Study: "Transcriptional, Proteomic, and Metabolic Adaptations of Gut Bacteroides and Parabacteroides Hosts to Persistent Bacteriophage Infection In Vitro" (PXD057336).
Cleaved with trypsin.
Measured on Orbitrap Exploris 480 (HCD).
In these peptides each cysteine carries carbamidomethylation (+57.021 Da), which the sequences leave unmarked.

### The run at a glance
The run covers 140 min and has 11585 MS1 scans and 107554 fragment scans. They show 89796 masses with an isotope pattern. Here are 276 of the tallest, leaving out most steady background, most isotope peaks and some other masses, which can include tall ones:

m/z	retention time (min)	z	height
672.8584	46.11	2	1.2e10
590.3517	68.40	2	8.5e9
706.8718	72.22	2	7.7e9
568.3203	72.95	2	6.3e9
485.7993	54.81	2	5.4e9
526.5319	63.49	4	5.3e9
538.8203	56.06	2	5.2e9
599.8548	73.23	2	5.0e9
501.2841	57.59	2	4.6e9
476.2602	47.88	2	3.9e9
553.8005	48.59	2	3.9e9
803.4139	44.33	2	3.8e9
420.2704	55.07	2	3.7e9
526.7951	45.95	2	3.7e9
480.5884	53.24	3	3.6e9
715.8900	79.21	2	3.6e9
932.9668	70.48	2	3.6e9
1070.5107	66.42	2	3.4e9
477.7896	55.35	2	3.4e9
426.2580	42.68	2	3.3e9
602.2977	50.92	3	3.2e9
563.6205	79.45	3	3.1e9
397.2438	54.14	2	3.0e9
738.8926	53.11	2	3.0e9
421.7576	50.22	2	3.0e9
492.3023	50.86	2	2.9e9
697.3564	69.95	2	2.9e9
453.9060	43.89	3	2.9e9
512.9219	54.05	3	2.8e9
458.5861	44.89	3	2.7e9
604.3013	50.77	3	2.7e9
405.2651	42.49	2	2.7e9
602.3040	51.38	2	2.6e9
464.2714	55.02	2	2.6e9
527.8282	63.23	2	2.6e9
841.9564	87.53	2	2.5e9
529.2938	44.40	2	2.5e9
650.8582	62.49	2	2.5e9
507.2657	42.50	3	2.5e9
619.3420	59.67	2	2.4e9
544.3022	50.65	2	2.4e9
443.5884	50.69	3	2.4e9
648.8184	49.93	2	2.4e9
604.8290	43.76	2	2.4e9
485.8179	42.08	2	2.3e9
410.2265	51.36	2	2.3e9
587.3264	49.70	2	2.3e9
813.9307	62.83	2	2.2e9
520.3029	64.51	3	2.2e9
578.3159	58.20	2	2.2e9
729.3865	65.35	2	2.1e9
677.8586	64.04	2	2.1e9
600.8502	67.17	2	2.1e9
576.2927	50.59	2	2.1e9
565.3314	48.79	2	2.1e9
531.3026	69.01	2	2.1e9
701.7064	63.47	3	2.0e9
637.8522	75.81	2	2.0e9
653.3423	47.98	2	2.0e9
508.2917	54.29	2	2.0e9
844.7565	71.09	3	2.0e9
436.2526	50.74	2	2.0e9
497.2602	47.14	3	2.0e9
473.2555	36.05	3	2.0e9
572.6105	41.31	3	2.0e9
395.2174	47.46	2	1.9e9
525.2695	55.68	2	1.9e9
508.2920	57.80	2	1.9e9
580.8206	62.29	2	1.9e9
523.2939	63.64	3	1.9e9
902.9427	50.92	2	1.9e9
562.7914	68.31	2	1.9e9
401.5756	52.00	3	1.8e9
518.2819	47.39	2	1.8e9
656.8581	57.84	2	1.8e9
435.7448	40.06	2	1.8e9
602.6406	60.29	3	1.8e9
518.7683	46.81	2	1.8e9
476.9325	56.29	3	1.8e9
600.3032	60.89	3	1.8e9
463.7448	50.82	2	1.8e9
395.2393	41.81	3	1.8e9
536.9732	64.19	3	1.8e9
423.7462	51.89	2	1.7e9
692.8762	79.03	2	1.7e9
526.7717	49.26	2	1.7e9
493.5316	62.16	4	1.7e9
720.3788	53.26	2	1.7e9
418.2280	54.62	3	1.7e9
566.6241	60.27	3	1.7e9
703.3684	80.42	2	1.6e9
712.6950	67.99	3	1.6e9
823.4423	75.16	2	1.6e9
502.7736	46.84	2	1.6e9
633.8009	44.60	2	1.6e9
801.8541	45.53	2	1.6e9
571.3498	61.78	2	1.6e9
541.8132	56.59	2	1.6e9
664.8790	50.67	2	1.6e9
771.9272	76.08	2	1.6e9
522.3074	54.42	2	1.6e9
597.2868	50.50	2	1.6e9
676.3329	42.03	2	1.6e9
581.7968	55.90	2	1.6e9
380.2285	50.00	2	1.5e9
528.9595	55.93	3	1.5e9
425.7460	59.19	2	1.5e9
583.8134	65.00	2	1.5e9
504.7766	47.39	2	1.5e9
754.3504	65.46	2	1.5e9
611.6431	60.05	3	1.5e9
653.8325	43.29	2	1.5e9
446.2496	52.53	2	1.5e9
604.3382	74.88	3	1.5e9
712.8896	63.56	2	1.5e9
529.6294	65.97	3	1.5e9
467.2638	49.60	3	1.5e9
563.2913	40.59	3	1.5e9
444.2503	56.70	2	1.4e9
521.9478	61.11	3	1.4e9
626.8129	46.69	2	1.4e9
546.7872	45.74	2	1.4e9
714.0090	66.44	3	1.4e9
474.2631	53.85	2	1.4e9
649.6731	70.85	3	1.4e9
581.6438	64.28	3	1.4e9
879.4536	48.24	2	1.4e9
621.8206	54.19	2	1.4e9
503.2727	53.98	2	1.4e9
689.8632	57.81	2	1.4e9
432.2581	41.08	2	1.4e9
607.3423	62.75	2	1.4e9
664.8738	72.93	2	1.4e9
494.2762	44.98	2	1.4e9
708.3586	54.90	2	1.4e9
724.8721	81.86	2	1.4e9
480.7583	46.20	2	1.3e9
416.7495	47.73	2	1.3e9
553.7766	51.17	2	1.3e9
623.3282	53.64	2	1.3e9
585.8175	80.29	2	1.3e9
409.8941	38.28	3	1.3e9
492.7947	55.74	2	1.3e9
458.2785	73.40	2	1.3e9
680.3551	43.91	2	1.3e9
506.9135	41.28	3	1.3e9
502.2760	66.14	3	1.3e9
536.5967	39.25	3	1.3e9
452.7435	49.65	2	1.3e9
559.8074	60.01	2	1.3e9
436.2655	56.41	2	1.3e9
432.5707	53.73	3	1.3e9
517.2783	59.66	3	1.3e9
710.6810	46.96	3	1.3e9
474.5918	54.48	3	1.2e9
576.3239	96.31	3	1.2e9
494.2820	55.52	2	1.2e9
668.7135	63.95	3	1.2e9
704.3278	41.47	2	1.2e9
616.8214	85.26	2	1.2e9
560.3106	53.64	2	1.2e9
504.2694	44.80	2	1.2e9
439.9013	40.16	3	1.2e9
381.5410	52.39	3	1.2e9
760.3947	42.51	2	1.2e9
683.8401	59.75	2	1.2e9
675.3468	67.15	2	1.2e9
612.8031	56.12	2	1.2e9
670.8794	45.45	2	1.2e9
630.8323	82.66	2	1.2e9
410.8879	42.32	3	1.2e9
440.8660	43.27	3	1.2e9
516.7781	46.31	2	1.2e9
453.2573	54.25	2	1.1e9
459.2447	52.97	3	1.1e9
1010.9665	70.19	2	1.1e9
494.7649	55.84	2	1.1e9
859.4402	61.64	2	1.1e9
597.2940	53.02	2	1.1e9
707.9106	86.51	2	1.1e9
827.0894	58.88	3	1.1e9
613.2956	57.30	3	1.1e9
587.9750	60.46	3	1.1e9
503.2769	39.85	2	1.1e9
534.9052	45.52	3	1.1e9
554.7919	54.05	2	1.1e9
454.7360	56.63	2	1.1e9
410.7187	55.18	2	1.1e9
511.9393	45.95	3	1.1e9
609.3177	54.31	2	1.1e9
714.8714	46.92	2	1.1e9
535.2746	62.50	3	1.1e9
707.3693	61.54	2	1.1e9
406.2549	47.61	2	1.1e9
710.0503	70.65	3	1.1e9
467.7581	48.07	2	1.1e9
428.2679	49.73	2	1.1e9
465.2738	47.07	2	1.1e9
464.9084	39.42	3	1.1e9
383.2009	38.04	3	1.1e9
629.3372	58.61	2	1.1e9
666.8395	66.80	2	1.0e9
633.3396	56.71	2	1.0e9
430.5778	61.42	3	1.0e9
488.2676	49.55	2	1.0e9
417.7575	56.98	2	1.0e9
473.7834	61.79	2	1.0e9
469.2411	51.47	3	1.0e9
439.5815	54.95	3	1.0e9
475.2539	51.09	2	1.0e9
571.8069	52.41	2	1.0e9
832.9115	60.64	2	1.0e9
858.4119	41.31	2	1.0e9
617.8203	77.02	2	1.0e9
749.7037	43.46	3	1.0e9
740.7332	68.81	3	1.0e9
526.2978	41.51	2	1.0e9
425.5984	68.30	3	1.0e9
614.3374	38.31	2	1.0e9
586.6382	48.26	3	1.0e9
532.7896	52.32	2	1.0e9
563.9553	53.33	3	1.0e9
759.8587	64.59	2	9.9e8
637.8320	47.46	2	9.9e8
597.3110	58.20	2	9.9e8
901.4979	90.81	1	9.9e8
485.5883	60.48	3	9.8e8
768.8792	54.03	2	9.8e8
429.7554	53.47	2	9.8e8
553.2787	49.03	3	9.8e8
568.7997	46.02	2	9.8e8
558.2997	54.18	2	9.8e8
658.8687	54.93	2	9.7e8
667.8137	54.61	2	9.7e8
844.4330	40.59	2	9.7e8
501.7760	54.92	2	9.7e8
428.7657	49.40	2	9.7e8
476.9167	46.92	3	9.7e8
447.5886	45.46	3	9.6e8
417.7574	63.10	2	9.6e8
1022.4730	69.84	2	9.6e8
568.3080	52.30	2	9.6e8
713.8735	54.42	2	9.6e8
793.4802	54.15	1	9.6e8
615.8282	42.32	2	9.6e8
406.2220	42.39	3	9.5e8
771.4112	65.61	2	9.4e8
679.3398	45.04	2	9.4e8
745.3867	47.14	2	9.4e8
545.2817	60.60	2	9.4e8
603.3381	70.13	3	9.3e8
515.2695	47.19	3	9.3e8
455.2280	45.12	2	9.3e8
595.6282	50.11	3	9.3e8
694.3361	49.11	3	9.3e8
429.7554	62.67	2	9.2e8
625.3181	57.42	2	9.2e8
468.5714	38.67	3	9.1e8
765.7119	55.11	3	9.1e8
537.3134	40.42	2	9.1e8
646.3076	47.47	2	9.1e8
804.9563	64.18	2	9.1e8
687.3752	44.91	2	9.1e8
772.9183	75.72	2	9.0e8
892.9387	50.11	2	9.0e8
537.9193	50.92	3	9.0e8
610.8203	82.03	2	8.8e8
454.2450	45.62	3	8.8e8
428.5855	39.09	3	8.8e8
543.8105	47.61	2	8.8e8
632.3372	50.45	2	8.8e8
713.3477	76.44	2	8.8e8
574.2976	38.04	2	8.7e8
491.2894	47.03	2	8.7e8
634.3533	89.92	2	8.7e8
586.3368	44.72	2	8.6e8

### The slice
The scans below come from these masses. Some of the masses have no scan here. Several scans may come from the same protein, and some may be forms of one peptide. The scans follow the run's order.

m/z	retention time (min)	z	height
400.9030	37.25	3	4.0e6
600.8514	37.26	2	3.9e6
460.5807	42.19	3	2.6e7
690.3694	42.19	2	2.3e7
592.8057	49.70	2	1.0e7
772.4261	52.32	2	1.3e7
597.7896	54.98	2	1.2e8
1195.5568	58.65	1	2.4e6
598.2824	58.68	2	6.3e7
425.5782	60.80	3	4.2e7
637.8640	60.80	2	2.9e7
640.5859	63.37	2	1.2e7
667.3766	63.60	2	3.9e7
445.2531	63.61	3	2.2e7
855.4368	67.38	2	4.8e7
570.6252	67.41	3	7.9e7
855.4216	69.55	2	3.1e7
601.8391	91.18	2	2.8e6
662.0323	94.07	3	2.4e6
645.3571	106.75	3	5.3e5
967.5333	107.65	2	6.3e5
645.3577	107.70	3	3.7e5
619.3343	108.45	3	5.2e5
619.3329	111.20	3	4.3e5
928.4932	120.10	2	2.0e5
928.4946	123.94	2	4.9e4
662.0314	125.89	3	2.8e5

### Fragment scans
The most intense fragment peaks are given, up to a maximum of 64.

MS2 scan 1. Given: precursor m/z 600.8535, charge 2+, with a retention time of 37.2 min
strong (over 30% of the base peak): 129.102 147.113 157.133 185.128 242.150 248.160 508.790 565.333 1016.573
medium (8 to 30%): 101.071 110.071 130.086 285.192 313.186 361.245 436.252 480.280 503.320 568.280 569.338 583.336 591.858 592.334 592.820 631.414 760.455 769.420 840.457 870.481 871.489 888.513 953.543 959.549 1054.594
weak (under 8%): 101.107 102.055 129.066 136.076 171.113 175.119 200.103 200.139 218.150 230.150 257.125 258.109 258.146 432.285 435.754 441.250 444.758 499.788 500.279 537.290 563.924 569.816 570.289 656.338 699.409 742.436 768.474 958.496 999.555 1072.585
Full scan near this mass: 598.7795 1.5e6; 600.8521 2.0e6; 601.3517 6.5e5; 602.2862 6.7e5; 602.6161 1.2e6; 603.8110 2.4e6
Annotated peaks: {"y1 +K": 147.113, "y2 +T": 248.160, "y3 +I": 361.245, "y4 +A": 432.285, "y5 +A": 503.320, "y6 +K": 631.414, "y7 +E": 760.455, "y8 +Q": 888.513, "y8^2": 444.758, "y9 +A": 959.549, "y9^2": 480.280, "y10 +G": 1016.573, "y10^2": 508.790, "y11^2 +L": 565.333, "b2 +AL": 185.128, "b3 +G": 242.150, "b4 +A": 313.186, "b5 +Q": 441.250, "b6 +E": 570.289, "b8 +KA": 769.420, "b9 +A": 840.457, "b10 +I": 953.543, "b11 +T": 1054.594, "y1-H2O": 129.102, "y1-NH3": 130.086, "y2-H2O": 230.150, "y8-NH3": 871.489, "y8-H2O^2": 435.754, "y8-NH3^2": 436.252, "y10-NH3": 999.555, "y10-H2O^2": 499.788, "y10-NH3^2": 500.279, "a2": 157.133, "a4": 285.192, "precursor-NH3^2": 592.334, "internal-GA": 129.066, "internal-LG": 171.113, "internal-AQ": 200.103, "internal-KA": 200.139, "internal-GAQ": 257.125, "internal-QE": 258.109, "internal-EK": 258.146, "imm. Q": 101.071, "imm. K": 101.107, "imm. E": 102.055}
Match: ALGAQEKAAITK, confident, 99%
Source protein: Protein FixA (DWX27_14175, A0A415AL61, Bacteroides intestinalis)

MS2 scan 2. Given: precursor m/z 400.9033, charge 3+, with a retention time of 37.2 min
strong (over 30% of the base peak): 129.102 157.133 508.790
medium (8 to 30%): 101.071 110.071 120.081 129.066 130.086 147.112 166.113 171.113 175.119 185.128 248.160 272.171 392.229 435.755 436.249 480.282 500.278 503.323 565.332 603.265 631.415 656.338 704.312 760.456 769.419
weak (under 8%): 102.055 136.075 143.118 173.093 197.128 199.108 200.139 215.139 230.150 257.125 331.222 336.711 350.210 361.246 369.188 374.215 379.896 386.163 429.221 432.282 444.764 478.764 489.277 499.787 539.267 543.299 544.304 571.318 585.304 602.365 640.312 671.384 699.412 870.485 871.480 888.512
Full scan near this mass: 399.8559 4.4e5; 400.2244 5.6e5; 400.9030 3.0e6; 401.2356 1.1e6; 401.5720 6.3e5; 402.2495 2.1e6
Same neutral mass as scan 1, at another charge and at about the same time. The peaks in common include that scan's y5, y6, y7, y8, y8^2, y9^2, y10^2 and y11^2.
Annotated peaks: {"y1 +K": 147.112, "y2 +T": 248.160, "y3 +I": 361.246, "y4 +A": 432.282, "y5 +A": 503.323, "y6 +K": 631.415, "y7 +E": 760.456, "y8 +Q": 888.512, "y8^2": 444.764, "y9^2 +A": 480.282, "y10^2 +G": 508.790, "y11^2 +L": 565.332, "b2 +AL": 185.128, "b8": 769.419, "y1-H2O": 129.102, "y1-NH3": 130.086, "y2-H2O": 230.150, "y8-NH3": 871.480, "y8-H2O^2": 435.755, "y8-NH3^2": 436.249, "y10-H2O^2": 499.787, "y10-NH3^2": 500.278, "a2": 157.133, "internal-GA": 129.066, "internal-LG-CO": 143.118, "internal-LG": 171.113, "internal-IT-H2O": 197.128, "internal-KA": 200.139, "internal-IT": 215.139, "internal-GAQ": 257.125, "imm. Q": 101.071, "imm. E": 102.055}
Match: ALGAQEKAAITK, confident, 99%
Source protein: Protein FixA (DWX27_14175, A0A415AL61, Bacteroides intestinalis)

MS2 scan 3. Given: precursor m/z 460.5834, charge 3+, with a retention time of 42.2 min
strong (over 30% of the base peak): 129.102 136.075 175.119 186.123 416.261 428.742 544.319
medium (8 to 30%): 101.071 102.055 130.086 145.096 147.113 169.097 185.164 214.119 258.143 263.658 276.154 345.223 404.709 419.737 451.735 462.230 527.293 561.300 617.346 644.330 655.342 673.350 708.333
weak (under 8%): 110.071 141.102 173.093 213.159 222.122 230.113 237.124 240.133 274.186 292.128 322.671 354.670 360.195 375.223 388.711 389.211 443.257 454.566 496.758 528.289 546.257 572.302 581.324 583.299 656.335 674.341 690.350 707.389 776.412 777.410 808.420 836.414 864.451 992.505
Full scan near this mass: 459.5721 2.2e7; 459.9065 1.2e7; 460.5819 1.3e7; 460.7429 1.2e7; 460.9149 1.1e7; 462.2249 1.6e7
Annotated peaks: {"y1 +R": 175.119, "y2 +V": 274.186, "y3 +A": 345.223, "y4 +A": 416.261, "y5 +Q": 544.319, "y6 +Y": 707.389, "b4": 443.257, "b5 +E": 572.302, "b6 +T": 673.350, "b7 +Y": 836.414, "y5-NH3": 527.293, "y6-NH3": 690.350, "b6-H2O": 655.342, "a7": 808.420, "imm. Q": 101.071, "imm. E": 102.055, "imm. Y": 136.075}
Match: SNKLETYQAAVR, probable, 90%
Source protein: tRNA-dihydrouridine synthase (DWZ95_00400, A0A415NFR3, Bacteroides intestinalis)

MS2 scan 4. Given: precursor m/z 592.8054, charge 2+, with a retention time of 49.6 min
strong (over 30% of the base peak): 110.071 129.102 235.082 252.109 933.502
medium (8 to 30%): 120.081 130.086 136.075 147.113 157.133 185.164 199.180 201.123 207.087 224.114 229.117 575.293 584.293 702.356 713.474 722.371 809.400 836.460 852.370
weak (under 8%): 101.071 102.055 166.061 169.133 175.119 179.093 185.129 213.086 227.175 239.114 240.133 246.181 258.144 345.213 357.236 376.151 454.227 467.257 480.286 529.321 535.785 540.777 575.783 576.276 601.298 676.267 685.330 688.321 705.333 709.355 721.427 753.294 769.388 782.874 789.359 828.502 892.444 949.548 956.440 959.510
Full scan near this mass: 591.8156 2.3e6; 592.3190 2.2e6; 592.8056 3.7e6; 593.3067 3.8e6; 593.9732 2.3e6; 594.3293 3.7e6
Annotated peaks: {"y1 +K": 147.113, "y2 +V": 246.181, "y4 +FS": 480.286, "y6 +LQ": 721.427, "y7 +D": 836.460, "y8 +P": 933.502, "y8^2": 467.257, "y9^2 +H": 535.785, "b2 +NH": 252.109, "b6": 705.333, "y1-H2O": 129.102, "y1-NH3": 130.086, "b2-NH3": 235.082, "a2": 224.114, "precursor-NH3^2": 584.293, "internal-DL-CO": 201.123, "internal-PD": 213.086, "internal-DL": 229.117, "internal-PDLQ": 454.227, "internal-PDLQF": 601.298, "imm. Q": 101.071, "imm. H": 110.071, "imm. F": 120.081}
Match: NHPDLQFSVK, confident, 99%
Source protein: tRNA-dihydrouridine synthase (DWZ95_00400, A0A415NFR3, Bacteroides intestinalis)

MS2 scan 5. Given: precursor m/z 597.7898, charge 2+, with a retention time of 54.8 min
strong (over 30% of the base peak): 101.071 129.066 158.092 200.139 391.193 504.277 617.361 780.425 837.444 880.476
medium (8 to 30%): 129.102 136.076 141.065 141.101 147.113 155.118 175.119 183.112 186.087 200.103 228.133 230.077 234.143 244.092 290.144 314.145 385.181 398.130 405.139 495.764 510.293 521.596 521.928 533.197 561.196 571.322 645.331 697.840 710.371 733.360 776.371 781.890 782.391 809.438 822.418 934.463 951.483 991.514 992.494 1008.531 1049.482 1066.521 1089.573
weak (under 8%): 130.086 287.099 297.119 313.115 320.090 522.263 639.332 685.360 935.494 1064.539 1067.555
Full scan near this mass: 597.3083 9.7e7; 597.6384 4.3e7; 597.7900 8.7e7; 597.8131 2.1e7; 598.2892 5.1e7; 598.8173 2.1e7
Annotated peaks: {"y1 +R": 175.119, "y2 +D": 290.144, "y3 +T": 391.193, "y4 +L": 504.277, "y5 +L": 617.361, "y6 +Y": 780.425, "y7 +G": 837.444, "y8 +N": 951.483, "y9 +D": 1066.521, "b2 +GA": 129.066, "b3 +D": 244.092, "y1-NH3": 158.092, "y8-NH3": 934.463, "y9-NH3": 1049.482, "b5-NH3": 398.130, "b6-NH3": 561.196, "a2": 101.071, "internal-DN": 230.077, "internal-DNG": 287.099, "imm. Y": 136.076}
Match: GADNGYLLTDR, confident, 99%
Source protein: Protein FixA (DWX27_14175, A0A415AL61, Bacteroides intestinalis)
Probably mixed in: NAQAVAEYLSK, charge 2, m/z 597.31; its peaks: y1 147.113, b2 186.087, y2 234.143, b3 314.145, b4 385.181, y4 510.293, y5 639.332, y6 710.371, y7 809.438, y8 880.476, y9 1008.531

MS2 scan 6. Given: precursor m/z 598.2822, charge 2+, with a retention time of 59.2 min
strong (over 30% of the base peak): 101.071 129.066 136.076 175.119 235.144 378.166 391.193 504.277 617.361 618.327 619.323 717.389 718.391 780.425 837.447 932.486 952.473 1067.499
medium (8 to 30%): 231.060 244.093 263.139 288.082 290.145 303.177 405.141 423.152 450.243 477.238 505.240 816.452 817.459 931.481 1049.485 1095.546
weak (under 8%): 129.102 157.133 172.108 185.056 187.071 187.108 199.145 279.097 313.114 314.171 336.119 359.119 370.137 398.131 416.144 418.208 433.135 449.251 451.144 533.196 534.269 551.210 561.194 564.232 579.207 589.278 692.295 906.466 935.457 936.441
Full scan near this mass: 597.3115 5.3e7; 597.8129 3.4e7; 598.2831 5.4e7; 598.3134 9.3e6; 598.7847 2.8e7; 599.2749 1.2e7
Relative to scan 5, the neutral mass is about 0.98 Da heavier. Shared peaks include scan 5's b3, y1, y2, y3, y4, y5, y6 and y7. Moved by the same mass: that scan's y8 to 952.473, y9 to 1067.499.
Annotated peaks: {"y1 +R": 175.119, "y2 +D": 290.145, "y3 +T": 391.193, "y4 +L": 504.277, "y5 +L": 617.361, "y6 +Y": 780.425, "y7 +G": 837.447, "y8 +N(+0.98)": 952.473, "y9 +D": 1067.499, "b2 +GA": 129.066, "b3 +D": 244.093, "b4 +N(+0.98)": 359.119, "b5 +G": 416.144, "b6 +Y": 579.207, "b7 +L": 692.295, "y9-H2O": 1049.485, "b5-H2O": 398.131, "b6-H2O": 561.194, "a2": 101.071, "a6": 551.210, "precursor-H2O^2": 589.278, "internal-AD": 187.071, "internal-DN(+0.98)": 231.060, "internal-DN(+0.98)G": 288.082, "internal-N(+0.98)GY": 336.119, "internal-DN(+0.98)GY": 451.144, "imm. Y": 136.076}
Match: GADN(+0.98)GYLLTDR, confident, 99%
Source protein: Protein FixA (DWX27_14175, A0A415AL61, Bacteroides intestinalis)

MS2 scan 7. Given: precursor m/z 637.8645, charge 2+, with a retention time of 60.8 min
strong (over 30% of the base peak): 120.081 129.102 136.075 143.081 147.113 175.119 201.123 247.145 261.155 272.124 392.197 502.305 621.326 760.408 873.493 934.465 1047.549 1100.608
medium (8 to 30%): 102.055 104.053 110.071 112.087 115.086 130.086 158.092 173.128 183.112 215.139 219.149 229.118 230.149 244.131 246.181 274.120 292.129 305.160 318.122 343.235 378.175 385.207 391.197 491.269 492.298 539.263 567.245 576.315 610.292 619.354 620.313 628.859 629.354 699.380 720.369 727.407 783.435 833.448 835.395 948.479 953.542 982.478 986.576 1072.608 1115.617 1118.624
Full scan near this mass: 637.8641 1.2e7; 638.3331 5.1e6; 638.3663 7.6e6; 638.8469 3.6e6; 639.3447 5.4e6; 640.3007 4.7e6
Annotated peaks: {"y1 +R": 175.119, "y8^2": 502.305, "b2 +AA": 143.081, "b3 +E": 272.124, "b4 +I": 385.207, "b7 +IRE": 783.435, "b9 +GL": 953.542, "b10 +F": 1100.608, "y1-NH3": 158.092, "y2-NH3": 305.160, "y6-NH3": 760.408, "y7-NH3": 873.493, "y8-NH3": 986.576, "y9-NH3": 1115.617, "a2": 115.086, "a3": 244.131, "a10": 1072.608, "precursor-H2O^2": 628.859, "precursor-NH3^2": 629.354, "imm. E": 102.055, "imm. R-NH3": 112.087, "imm. F": 120.081}
Match: AAEIIREGLFR, confident, 99%
Source protein: Protein FixA (DWX27_14175, A0A415AL61, Bacteroides intestinalis)
Probably mixed in: EVVDGTVIAMNK, charge 2, m/z 638.33; its peaks: y1 147.113, b2 229.118, y2 261.155, y3 392.197, y5 576.315, y8 833.448, y9 948.479, y10 1047.549

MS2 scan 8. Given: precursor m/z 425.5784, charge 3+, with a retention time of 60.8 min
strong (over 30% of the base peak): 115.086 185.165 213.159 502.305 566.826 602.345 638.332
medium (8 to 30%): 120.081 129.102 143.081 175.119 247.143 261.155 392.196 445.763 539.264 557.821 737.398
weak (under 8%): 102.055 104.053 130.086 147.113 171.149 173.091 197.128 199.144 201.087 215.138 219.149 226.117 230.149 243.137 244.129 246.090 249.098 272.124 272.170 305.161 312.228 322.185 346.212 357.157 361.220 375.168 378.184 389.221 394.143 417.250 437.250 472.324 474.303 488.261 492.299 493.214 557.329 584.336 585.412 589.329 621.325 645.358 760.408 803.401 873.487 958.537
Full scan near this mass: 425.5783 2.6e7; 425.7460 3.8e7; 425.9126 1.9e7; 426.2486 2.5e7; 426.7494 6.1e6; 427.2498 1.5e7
The same neutral mass as scan 7, in a different charge state and at about the same time. Shared peaks include scan 7's b2, b3, y1 and y8^2.
Annotated peaks: {"y1 +R": 175.119, "y2 +F": 322.185, "y6^2": 389.221, "y7^2 +I": 445.763, "y8^2 +I": 502.305, "y9^2 +E": 566.826, "y10^2 +A": 602.345, "b2 +AA": 143.081, "b3 +E": 272.124, "y2-NH3": 305.161, "y6-NH3": 760.408, "y7-NH3": 873.487, "y7-NH3^2": 437.250, "y9-H2O^2": 557.821, "a2": 115.086, "a3": 244.129, "internal-AE-CO": 173.091, "internal-AE": 201.087, "imm. E": 102.055, "imm. F": 120.081}
Match: AAEIIREGLFR, confident, 99%
Source protein: Protein FixA (DWX27_14175, A0A415AL61, Bacteroides intestinalis)
Probably mixed in: LVVFMNK, charge 2, m/z 425.75; its peaks: y1 147.113, b2 213.159, y2 261.155, b3 312.228, y3 392.196, y4 539.264, y5 638.332, y6 737.398

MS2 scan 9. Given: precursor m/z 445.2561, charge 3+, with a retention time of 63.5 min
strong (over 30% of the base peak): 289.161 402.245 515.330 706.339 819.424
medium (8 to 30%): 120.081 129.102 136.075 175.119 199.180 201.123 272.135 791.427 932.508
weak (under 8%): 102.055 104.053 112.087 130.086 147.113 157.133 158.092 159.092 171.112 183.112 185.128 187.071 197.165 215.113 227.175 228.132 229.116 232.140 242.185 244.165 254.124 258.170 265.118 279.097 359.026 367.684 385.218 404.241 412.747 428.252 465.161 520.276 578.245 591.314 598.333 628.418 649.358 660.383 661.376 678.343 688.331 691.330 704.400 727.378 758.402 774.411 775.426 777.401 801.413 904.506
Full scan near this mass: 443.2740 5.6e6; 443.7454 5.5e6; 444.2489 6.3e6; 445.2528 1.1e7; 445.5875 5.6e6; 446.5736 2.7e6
Annotated peaks: {"y1 +R": 175.119, "y2 +G": 232.140, "y3 +G": 289.161, "y4 +I": 402.245, "y5 +I": 515.330, "y5^2": 258.170, "y6 +I": 628.418, "b2 +KI": 242.185, "b4 +GE": 428.252, "b5 +Y": 591.314, "b6 +D": 706.339, "b7 +I": 819.424, "b8 +I": 932.508, "y1-NH3": 158.092, "y2-NH3": 215.113, "y3-NH3": 272.135, "y4-NH3": 385.218, "b6-H2O": 688.331, "b7-H2O": 801.413, "a6": 678.343, "a7": 791.427, "internal-IG": 171.112, "internal-GE": 187.071, "internal-II-CO": 199.180, "internal-II": 227.175, "internal-IGG": 228.132, "internal-YD": 279.097, "internal-GEYD": 465.161, "imm. E": 102.055, "imm. R-NH3": 112.087, "imm. Y": 136.075}
Match: KIGEYDIIIGGR, confident, 99%
Source protein: Protein FixA (DWX27_14175, A0A415AL61, Bacteroides intestinalis)

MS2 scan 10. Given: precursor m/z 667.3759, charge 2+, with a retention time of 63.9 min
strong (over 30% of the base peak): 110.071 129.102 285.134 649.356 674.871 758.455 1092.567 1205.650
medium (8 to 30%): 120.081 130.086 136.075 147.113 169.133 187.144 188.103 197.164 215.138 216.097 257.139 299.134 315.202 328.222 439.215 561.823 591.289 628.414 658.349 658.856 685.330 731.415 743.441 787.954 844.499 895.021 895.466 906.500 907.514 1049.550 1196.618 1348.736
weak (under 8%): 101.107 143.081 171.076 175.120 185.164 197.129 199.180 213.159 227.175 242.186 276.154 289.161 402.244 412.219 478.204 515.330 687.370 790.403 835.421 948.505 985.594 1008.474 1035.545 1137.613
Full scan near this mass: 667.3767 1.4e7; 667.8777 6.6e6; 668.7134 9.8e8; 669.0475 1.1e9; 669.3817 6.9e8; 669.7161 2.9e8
Same neutral mass as scan 9, in a different charge state and at about the same time. Shared peaks include scan 9's b2, y1, y3, y4, y5 and y6.
Annotated peaks: {"y1 +R": 175.120, "y3 +GG": 289.161, "y4 +I": 402.244, "y5 +I": 515.330, "y6 +I": 628.414, "y7 +D": 743.441, "y8 +Y": 906.500, "y9 +E": 1035.545, "y10 +G": 1092.567, "y11 +I": 1205.650, "b2 +KI": 242.186, "a1": 101.107, "precursor-NH3^2": 658.856, "imm. Y": 136.075}
Match: KIGEYDIIIGGR, confident, 99%
Source protein: Protein FixA (DWX27_14175, A0A415AL61, Bacteroides intestinalis)
Probably mixed in: HFTIADPLYEK, charge 2, m/z 667.34; its peaks: y1 147.113, y2 276.154, b2 285.134, y3 439.215, y5 649.356, b6 685.330, y7 835.421, b8 895.466, y8 948.505, y9 1049.550, y10 1196.618

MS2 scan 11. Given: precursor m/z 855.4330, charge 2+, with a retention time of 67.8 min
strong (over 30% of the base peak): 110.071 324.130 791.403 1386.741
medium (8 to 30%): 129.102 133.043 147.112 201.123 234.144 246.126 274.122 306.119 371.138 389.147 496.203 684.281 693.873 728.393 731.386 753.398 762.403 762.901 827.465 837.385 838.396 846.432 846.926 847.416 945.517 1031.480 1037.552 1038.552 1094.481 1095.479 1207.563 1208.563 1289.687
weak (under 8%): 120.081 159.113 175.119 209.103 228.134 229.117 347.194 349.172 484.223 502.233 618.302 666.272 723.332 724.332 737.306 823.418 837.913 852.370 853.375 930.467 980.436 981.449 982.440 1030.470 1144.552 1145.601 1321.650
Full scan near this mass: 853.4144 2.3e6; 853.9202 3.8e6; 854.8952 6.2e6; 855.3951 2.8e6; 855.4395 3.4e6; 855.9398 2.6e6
Annotated peaks: {"y1 +R": 175.119, "y6": 618.302, "y7 +L": 731.386, "y9 +TI": 945.517, "y13": 1289.687, "y14 +P": 1386.741, "y14^2": 693.873, "y15^2 +H": 762.403, "b3 +DAH": 324.130, "y15-H2O^2": 753.398, "b3-H2O": 306.119, "precursor-H2O^2": 846.432, "precursor-NH3^2": 846.926, "imm. H": 110.071, "y15^2+i": 762.901}
Match: DAHPGSTVTILTMGPGR, confident, 99%
Source protein: Protein FixA (DWX27_14175, A0A415AL61, Bacteroides intestinalis)
Probably mixed in: EVCLLNQENIM(+15.99)DSK, charge 2, m/z 854.90; its peaks: y1 147.112, b2 229.117, y2 234.144, y3 349.172, b3 389.147, y4 496.203, b4 502.233, y6 723.332, y7 852.370, y8 980.436, y9 1094.481, y10 1207.563

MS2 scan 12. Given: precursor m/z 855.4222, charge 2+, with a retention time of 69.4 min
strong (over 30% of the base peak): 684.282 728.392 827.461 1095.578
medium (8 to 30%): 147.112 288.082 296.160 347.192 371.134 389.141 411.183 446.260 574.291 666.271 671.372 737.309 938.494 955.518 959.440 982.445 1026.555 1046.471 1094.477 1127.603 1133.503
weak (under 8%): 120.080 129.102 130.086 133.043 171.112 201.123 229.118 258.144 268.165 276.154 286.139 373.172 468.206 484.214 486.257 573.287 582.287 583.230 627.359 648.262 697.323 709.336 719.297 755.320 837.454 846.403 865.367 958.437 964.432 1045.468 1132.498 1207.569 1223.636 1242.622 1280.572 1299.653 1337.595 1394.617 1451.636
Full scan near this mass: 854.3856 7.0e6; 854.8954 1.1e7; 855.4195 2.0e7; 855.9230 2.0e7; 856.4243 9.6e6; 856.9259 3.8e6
Annotated peaks: {"y1 +K": 147.112, "y2 +E": 276.154, "y3 +A": 347.192, "y4 +V": 446.260, "y6 +PQ": 671.372, "y7 +G": 728.392, "y8 +V": 827.461, "y9 +Q": 955.518, "y10 +A": 1026.555, "y11 +T": 1127.603, "y12 +D": 1242.622, "y13 +G": 1299.653, "b3 +(-17.03)-QAI": 296.160, "b4 +D": 411.183, "b5 +G": 468.206, "b6 +D": 583.230, "b7 +T": 684.282, "b8 +A": 755.320, "b10 +QV": 982.445, "y1-H2O": 129.102, "y1-NH3": 130.086, "y2-H2O": 258.144, "y9-NH3": 938.494, "b7-H2O": 666.271, "b8-H2O": 737.309, "b9-H2O": 865.367, "b10-H2O": 964.432, "a3": 268.165, "internal-ID-CO": 201.123, "internal-ID": 229.118, "internal-IDG": 286.139, "internal-DGD": 288.082}
Match: (-17.03)-QAIDGDTAQVGPQVAEK, confident, 99%
Source protein: Protein FixA (DWX27_14175, A0A415AL61, Bacteroides intestinalis)
Probably mixed in: AVSDIQPEELPQNLR, charge 2, m/z 854.95; its peaks: b2 171.112, b4 373.172, b5 486.257, y5 627.359, y9 1095.578, y10 1223.636

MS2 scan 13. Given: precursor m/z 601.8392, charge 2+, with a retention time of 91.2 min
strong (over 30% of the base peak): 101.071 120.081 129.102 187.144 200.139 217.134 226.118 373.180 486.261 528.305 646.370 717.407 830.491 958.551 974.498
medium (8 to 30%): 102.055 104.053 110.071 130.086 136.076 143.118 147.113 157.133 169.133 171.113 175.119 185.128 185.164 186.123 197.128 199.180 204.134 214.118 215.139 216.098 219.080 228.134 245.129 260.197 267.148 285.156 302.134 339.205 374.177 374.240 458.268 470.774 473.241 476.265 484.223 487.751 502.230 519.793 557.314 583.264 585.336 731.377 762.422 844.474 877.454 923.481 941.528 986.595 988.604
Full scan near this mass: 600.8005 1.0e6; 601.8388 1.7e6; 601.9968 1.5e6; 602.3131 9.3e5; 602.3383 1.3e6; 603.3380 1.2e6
Annotated peaks: {"y1 +R": 175.119, "y4 +MIG": 476.265, "y6 +GI": 646.370, "y7 +A": 717.407, "y8 +L": 830.491, "y9 +Q": 958.551, "y10^2 +P": 528.305, "b2 +FP": 245.129, "y9-NH3": 941.528, "y10-NH3^2": 519.793, "a2": 217.134, "internal-PQL": 339.205, "imm. Q": 101.071, "imm. M": 104.053, "imm. F": 120.081}
Match: FPQLAGIMIGR, confident, 99%
Source protein: tRNA-dihydrouridine synthase (DWZ95_00400, A0A415NFR3, Bacteroides intestinalis)

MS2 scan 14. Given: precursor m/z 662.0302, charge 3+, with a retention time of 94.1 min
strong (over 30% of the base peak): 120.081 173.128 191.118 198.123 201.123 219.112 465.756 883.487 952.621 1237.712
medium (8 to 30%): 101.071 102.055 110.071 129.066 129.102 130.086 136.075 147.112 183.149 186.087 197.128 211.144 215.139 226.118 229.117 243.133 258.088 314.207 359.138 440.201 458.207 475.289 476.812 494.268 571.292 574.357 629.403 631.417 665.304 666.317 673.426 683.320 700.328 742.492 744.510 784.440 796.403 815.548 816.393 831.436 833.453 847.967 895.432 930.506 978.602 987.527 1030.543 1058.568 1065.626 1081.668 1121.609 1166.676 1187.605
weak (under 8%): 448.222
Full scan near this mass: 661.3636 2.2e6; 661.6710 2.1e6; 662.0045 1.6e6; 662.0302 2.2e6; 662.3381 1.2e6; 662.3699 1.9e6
Annotated peaks: {"y1 +K": 147.112, "y6": 631.417, "y9 +YAL": 978.602, "y10 +S": 1065.626, "y11 +T": 1166.676, "y12 +A": 1237.712, "y17^2": 847.967, "y18^2 +A": 883.487, "b2 +AF": 219.112, "y1-H2O": 129.102, "y1-NH3": 130.086, "a2": 191.118, "imm. F": 120.081, "imm. Y": 136.075}
Match: AFAGADTLATSYALATAIKK, confident, 99%
Source protein: Protein FixA (DWX27_14175, A0A415AL61, Bacteroides intestinalis)

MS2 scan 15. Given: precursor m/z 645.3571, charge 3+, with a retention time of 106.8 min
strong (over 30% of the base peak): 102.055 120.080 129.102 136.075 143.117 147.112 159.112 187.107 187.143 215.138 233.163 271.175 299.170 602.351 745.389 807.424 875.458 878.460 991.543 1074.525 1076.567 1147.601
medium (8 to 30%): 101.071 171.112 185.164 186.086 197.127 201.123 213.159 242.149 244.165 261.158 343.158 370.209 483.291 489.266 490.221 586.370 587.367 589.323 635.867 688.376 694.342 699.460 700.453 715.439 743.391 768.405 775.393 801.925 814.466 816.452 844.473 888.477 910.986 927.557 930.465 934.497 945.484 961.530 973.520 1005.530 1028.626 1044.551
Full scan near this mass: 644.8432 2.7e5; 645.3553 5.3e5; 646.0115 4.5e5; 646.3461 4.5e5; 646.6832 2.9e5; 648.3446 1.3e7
Annotated peaks: {"y1 +K": 147.112, "y4 +NVE": 489.266, "y5 +L": 602.351, "y6 +I": 715.439, "y7 +E": 844.473, "y8 +E": 973.520, "y9 +A": 1044.551, "y16^2": 910.986, "b2 +LG": 171.112, "b9": 961.530, "y1-H2O": 129.102, "a2": 143.117, "imm. Q": 101.071, "imm. E": 102.055, "imm. Y": 136.075}
Match: LGLTQITYAEEILNVEK, confident, 99%
Source protein: Protein FixA (DWX27_14175, A0A415AL61, Bacteroides intestinalis)
Probably mixed in: SVFLNDIAAAFEASQKPK, charge 3, m/z 646.01; its peaks: b2 187.107, y2 244.165, y8 934.497, y9 1005.530, y10 1076.567, y11 1147.601

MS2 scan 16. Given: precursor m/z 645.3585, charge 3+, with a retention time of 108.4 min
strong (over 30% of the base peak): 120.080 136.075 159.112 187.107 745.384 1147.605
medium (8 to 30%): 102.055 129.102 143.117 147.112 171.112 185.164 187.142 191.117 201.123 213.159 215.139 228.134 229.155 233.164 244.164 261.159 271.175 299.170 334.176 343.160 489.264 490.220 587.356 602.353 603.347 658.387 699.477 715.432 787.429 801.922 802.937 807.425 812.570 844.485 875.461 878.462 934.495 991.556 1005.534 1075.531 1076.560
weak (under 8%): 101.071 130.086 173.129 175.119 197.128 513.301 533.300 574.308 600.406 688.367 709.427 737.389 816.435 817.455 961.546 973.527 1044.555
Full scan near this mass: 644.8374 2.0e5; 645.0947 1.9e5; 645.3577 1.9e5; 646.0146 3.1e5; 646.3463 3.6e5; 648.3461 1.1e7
The same precursor as scan 15, but 2 min later. The peaks in common include scan 15's b9, y1, y4, y5, y6, y7, y8 and y9.
Annotated peaks: {"y1 +K": 147.112, "y4 +NVE": 489.264, "y5 +L": 602.353, "y6 +I": 715.432, "y7 +E": 844.485, "y8 +E": 973.527, "y9 +A": 1044.555, "b2 +LG": 171.112, "b5 +LTQ": 513.301, "b9": 961.546, "y1-H2O": 129.102, "y1-NH3": 130.086, "b7-H2O": 709.427, "a2": 143.117, "imm. Q": 101.071, "imm. E": 102.055, "imm. Y": 136.075}
Match: LGLTQITYAEEILNVEK, probable, 90%
Source protein: Protein FixA (DWX27_14175, A0A415AL61, Bacteroides intestinalis)
Probably mixed in: SVFLNDIAAAFEASQKPK, charge 3, m/z 646.01; its peaks: b2 187.107, y2 244.164, b3 334.176, y6 658.387, y7 787.429, y8 934.495, y9 1005.534, y11 1147.605

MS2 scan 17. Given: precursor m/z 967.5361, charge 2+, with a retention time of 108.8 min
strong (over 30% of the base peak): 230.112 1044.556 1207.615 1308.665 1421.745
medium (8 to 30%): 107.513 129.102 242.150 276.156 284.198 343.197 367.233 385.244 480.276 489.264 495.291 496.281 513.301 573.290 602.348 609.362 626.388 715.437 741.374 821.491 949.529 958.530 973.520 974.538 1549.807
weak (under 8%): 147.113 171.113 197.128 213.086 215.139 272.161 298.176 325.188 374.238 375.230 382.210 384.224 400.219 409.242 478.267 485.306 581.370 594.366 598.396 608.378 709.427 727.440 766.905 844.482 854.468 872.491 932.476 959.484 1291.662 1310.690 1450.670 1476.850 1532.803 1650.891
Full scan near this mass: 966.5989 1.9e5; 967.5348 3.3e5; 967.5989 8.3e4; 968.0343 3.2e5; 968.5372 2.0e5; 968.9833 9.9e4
Same neutral mass as scan 16, at another charge and at about the same time. Shared peaks include that scan's b5, y1, y4, y5, y6, y7, y8 and y9.
Annotated peaks: {"y1 +K": 147.113, "y2 +E": 276.156, "y3 +V": 375.230, "y4 +N": 489.264, "y5 +L": 602.348, "y6 +I": 715.437, "y7 +E": 844.482, "y8 +E": 973.520, "y9 +A": 1044.556, "y10 +Y": 1207.615, "y11 +T": 1308.665, "y12 +I": 1421.745, "y13 +Q": 1549.807, "y14 +T": 1650.891, "b2 +LG": 171.113, "b3 +L": 284.198, "b4 +T": 385.244, "b5 +Q": 513.301, "b6 +I": 626.388, "b7 +T": 727.440, "y1-H2O": 129.102, "y8-H2O^2": 478.267, "y11-NH3": 1291.662, "y13-NH3": 1532.803, "y13-NH3^2": 766.905, "b4-H2O": 367.233, "b5-H2O": 495.291, "b5-NH3": 496.281, "b6-H2O": 608.378, "b6-NH3": 609.362, "b7-H2O": 709.427, "b8-H2O": 872.491, "a5": 485.306, "a6": 598.396, "precursor-H2O^2": 958.530, "internal-LT-H2O": 197.128, "internal-LT": 215.139, "internal-TQ": 230.112, "internal-QI": 242.150, "internal-GLT": 272.161, "internal-LTQ-H2O": 325.188, "internal-LTQ": 343.197, "internal-GLTQ": 400.219}
Match: LGLTQITYAEEILNVEK, probable, 90%
Source protein: Protein FixA (DWX27_14175, A0A415AL61, Bacteroides intestinalis)

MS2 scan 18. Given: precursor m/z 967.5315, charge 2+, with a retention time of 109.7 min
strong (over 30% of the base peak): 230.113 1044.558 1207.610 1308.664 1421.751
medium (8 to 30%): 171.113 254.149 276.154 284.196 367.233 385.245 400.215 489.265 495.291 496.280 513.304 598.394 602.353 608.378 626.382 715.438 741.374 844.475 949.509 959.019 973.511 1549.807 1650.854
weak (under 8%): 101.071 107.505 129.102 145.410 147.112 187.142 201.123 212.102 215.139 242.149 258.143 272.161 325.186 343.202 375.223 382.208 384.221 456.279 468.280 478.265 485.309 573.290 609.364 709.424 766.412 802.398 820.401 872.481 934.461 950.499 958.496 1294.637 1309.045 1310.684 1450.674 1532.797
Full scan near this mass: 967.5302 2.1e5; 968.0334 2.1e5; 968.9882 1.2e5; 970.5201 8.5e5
Same neutral mass as scan 15, in a different charge state, but 3 min later. The peaks in common include that scan's b2, y1, y4, y5, y6, y7, y8 and y9.
Annotated peaks: {"y1 +K": 147.112, "y2 +E": 276.154, "y3 +V": 375.223, "y4 +N": 489.265, "y5 +L": 602.353, "y6 +I": 715.438, "y7 +E": 844.475, "y8 +E": 973.511, "y9 +A": 1044.558, "y10 +Y": 1207.610, "y11 +T": 1308.664, "y12 +I": 1421.751, "y13 +Q": 1549.807, "y14 +T": 1650.854, "b2 +LG": 171.113, "b3 +L": 284.196, "b4 +T": 385.245, "b5 +Q": 513.304, "b6 +I": 626.382, "y1-H2O": 129.102, "y2-H2O": 258.143, "b4-H2O": 367.233, "b5-H2O": 495.291, "b5-NH3": 496.280, "b6-H2O": 608.378, "b6-NH3": 609.364, "b7-H2O": 709.424, "b8-H2O": 872.481, "a5": 485.309, "a6": 598.394, "precursor-NH3^2": 959.019, "internal-LT-CO": 187.142, "internal-TQ-H2O": 212.102, "internal-LT": 215.139, "internal-TQ": 230.113, "internal-QI": 242.149, "internal-GLT-H2O": 254.149, "internal-GLT": 272.161, "internal-GLTQ": 400.215, "internal-LTQI": 456.279, "imm. Q": 101.071}
Match: LGLTQITYAEEILNVEK, confident, 99%
Source protein: Protein FixA (DWX27_14175, A0A415AL61, Bacteroides intestinalis)

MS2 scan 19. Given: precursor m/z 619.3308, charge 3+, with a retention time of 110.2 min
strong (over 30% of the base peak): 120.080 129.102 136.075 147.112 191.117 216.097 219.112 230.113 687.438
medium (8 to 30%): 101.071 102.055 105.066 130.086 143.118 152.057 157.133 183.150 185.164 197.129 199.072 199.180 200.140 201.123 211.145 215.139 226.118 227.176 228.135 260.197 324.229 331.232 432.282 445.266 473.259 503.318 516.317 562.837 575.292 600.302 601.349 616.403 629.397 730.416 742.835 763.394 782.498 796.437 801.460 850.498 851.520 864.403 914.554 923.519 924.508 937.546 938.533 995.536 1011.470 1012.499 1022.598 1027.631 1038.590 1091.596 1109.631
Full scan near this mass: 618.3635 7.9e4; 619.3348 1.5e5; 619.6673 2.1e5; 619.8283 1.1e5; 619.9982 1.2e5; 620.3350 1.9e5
Against scan 14, the neutral mass is about 128.10 Da lighter. The peaks in common include scan 14's b2 and y1. Moved by the same mass: scan 14's y6 to 503.318 (y5 here), y9 to 850.498 (y8 here), y10 to 937.546 (y9 here), y11 to 1038.590 (y10 here), y12 to 1109.631 (y11 here).
Annotated peaks: {"y1 +K": 147.112, "y2 +I": 260.197, "y3 +A": 331.232, "y4 +T": 432.282, "y5 +A": 503.318, "y6 +L": 616.403, "y7 +A": 687.438, "y8 +Y": 850.498, "y9 +S": 937.546, "y10 +T": 1038.590, "y11 +A": 1109.631, "b2 +AF": 219.112, "y1-H2O": 129.102, "y1-NH3": 130.086, "y11-H2O": 1091.596, "a2": 191.117, "internal-TL-H2O": 197.129, "internal-TL": 215.139, "imm. F": 120.080, "imm. Y": 136.075}
Match: AFAGADTLATSYALATAIK, confident, 99%
Source protein: Protein FixA (DWX27_14175, A0A415AL61, Bacteroides intestinalis)

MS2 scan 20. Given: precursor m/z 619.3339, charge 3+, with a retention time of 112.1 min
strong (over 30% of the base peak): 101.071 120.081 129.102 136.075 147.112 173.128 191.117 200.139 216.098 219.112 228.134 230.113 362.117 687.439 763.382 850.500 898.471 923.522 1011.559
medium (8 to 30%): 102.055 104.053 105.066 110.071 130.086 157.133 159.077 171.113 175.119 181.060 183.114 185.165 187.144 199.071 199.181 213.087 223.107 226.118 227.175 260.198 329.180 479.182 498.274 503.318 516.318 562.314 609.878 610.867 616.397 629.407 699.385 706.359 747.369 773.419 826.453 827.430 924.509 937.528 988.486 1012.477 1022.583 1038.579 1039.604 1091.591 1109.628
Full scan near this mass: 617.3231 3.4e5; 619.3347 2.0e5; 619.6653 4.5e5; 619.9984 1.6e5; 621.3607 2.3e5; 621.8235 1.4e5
The same precursor as scan 19, but 2 min later. Recurring here: scan 19's y1, y2, y5, y6, y7, y8, y9 and y10.
Annotated peaks: {"y1 +K": 147.112, "y2 +I": 260.198, "y5 +ATA": 503.318, "y6 +L": 616.397, "y7 +A": 687.439, "y8 +Y": 850.500, "y9 +S": 937.528, "y10 +T": 1038.579, "b2 +AF": 219.112, "b8": 747.369, "y1-H2O": 129.102, "y1-NH3": 130.086, "a2": 191.117, "imm. F": 120.081, "imm. Y": 136.075}
Match: AFAGADTLATSYALATAIK, confident, 99%
Source protein: Protein FixA (DWX27_14175, A0A415AL61, Bacteroides intestinalis)

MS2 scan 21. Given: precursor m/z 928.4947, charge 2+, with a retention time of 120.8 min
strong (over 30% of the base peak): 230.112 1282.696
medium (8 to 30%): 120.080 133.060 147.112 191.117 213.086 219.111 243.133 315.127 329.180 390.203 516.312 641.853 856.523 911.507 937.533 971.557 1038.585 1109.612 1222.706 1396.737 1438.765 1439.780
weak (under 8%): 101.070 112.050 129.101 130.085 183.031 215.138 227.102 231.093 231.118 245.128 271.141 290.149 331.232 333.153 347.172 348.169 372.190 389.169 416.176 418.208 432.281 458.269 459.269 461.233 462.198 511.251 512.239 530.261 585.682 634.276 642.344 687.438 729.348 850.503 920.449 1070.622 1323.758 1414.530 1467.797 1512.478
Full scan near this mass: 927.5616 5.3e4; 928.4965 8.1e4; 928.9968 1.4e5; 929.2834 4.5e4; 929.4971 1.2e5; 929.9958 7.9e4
The same neutral mass as scan 19, in a different charge state, but 11 min later. Shared peaks include scan 19's y1, y3, y4, y7, y8, y9, y10 and y11.
Annotated peaks: {"y1 +K": 147.112, "y3 +AI": 331.232, "y4 +T": 432.281, "y7 +ALA": 687.438, "y8 +Y": 850.503, "y9 +S": 937.533, "y10 +T": 1038.585, "y11 +A": 1109.612, "y12 +L": 1222.706, "y13 +T": 1323.758, "y14 +D": 1438.765, "b2 +AF": 219.111, "b3 +A": 290.149, "b4 +G": 347.172, "b5 +A": 418.208, "b7 +DT": 634.276, "y1-H2O": 129.101, "y1-NH3": 130.085, "b8-H2O": 729.348, "a2": 191.117, "internal-AGAD": 315.127, "imm. F": 120.080, "y14+i": 1439.780}
Match: AFAGADTLATSYALATAIK, confident, 99%
Source protein: Protein FixA (DWX27_14175, A0A415AL61, Bacteroides intestinalis)

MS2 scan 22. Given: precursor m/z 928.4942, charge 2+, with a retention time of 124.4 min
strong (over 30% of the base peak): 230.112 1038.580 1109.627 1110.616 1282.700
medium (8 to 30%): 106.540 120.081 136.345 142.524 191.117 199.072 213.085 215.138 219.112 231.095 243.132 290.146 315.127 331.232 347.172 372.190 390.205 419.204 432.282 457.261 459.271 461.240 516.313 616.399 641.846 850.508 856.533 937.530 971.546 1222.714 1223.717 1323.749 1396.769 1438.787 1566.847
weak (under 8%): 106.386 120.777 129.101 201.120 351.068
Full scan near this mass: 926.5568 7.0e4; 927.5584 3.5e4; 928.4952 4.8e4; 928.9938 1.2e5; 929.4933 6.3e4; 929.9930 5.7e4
Same precursor as scan 21, but 4 min later. The peaks in common include scan 21's y4, y8, y9, y10, y11, y12, y13 and y14.
Annotated peaks: {"y3 +AIK": 331.232, "y4 +T": 432.282, "y6 +LA": 616.399, "y8 +YA": 850.508, "y9 +S": 937.530, "y10 +T": 1038.580, "y11 +A": 1109.627, "y12 +L": 1222.714, "y13 +T": 1323.749, "y14 +D": 1438.787, "y16 +GA": 1566.847, "b2 +AF": 219.112, "b3 +A": 290.146, "b4 +G": 347.172, "y1-H2O": 129.101, "a2": 191.117, "internal-AGAD": 315.127, "imm. F": 120.081, "y12+i": 1223.717}
Match: AFAGADTLATSYALATAIK, confident, 99%
Source protein: Protein FixA (DWX27_14175, A0A415AL61, Bacteroides intestinalis)

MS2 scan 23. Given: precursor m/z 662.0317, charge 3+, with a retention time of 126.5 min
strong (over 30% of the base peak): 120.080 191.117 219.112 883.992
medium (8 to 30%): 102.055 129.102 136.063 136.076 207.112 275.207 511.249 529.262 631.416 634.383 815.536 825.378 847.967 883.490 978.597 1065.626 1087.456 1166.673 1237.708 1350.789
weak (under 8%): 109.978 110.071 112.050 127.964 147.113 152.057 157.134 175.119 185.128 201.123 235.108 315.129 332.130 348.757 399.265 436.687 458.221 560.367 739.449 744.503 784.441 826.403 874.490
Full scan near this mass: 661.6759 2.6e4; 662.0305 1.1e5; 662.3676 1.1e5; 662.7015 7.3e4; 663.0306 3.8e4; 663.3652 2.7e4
Same precursor as scan 14, but 32 min later. Recurring here: that scan's y1, y6, y9, y10, y11, y12, y17^2 and y18^2.
Annotated peaks: {"y1 +K": 147.113, "y2 +K": 275.207, "y5 +TAI": 560.367, "y6 +A": 631.416, "y7 +L": 744.503, "y8 +A": 815.536, "y9 +Y": 978.597, "y10 +S": 1065.626, "y11 +T": 1166.673, "y12 +A": 1237.708, "y13 +L": 1350.789, "y17^2": 847.967, "y18^2 +A": 883.490, "b2 +AF": 219.112, "y1-H2O": 129.102, "y8-H2O^2": 399.265, "y18-H2O^2": 874.490, "a2": 191.117, "internal-LA-CO": 157.134, "internal-LA": 185.128, "internal-YA-CO": 207.112, "internal-YA": 235.108, "internal-AGAD": 315.129, "imm. F": 120.080, "imm. Y": 136.076, "y18^2+i": 883.992}
Match: AFAGADTLATSYALATAIKK, confident, 99%
Source protein: Protein FixA (DWX27_14175, A0A415AL61, Bacteroides intestinalis)

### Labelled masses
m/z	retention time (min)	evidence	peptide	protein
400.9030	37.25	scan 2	ALGAQEKAAITK	Protein FixA (A0A415AL61)
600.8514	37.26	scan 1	ALGAQEKAAITK	Protein FixA (A0A415AL61)
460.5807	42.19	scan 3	SNKLETYQAAVR	tRNA-dihydrouridine synthase (A0A415NFR3)
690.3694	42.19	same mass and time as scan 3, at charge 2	SNKLETYQAAVR	tRNA-dihydrouridine synthase (A0A415NFR3)
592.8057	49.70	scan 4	NHPDLQFSVK	tRNA-dihydrouridine synthase (A0A415NFR3)
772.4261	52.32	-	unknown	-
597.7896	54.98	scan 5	GADNGYLLTDR	Protein FixA (A0A415AL61)
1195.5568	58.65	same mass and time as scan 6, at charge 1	GADN(+0.98)GYLLTDR	Protein FixA (A0A415AL61)
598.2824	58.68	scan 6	GADN(+0.98)GYLLTDR	Protein FixA (A0A415AL61)
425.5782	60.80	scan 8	AAEIIREGLFR	Protein FixA (A0A415AL61)
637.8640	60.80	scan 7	AAEIIREGLFR	Protein FixA (A0A415AL61)
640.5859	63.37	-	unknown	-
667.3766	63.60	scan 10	KIGEYDIIIGGR	Protein FixA (A0A415AL61)
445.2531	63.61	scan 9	KIGEYDIIIGGR	Protein FixA (A0A415AL61)
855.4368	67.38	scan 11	DAHPGSTVTILTMGPGR	Protein FixA (A0A415AL61)
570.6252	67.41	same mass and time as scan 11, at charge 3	DAHPGSTVTILTMGPGR	Protein FixA (A0A415AL61)
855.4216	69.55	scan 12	(-17.03)-QAIDGDTAQVGPQVAEK	Protein FixA (A0A415AL61)
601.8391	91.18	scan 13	FPQLAGIMIGR	tRNA-dihydrouridine synthase (A0A415NFR3)
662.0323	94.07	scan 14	AFAGADTLATSYALATAIKK	Protein FixA (A0A415AL61)
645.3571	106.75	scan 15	LGLTQITYAEEILNVEK	Protein FixA (A0A415AL61)
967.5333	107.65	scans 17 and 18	LGLTQITYAEEILNVEK	Protein FixA (A0A415AL61)
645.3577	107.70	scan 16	LGLTQITYAEEILNVEK	Protein FixA (A0A415AL61)
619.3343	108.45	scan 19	AFAGADTLATSYALATAIK	Protein FixA (A0A415AL61)
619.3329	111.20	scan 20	AFAGADTLATSYALATAIK	Protein FixA (A0A415AL61)
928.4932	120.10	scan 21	AFAGADTLATSYALATAIK	Protein FixA (A0A415AL61)
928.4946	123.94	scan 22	AFAGADTLATSYALATAIK	Protein FixA (A0A415AL61)
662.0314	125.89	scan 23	AFAGADTLATSYALATAIKK	Protein FixA (A0A415AL61)

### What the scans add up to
- Scans 1, 2, 5, 6, 7, 8, 9, 10, 11, 12, 14, 15, 16, 17, 18, 19, 20, 21, 22 and 23: 9 peptides of Protein FixA (DWX27_14175, A0A415AL61, Bacteroides intestinalis). These scans cover residues 54-157 and 206-217 of its 297 residues.
- Scans 3, 4 and 13: 3 peptides of tRNA-dihydrouridine synthase (DWZ95_00400, A0A415NFR3, Bacteroides intestinalis). These scans cover residues 128-137, 213-223 and 298-309 of its 313 residues.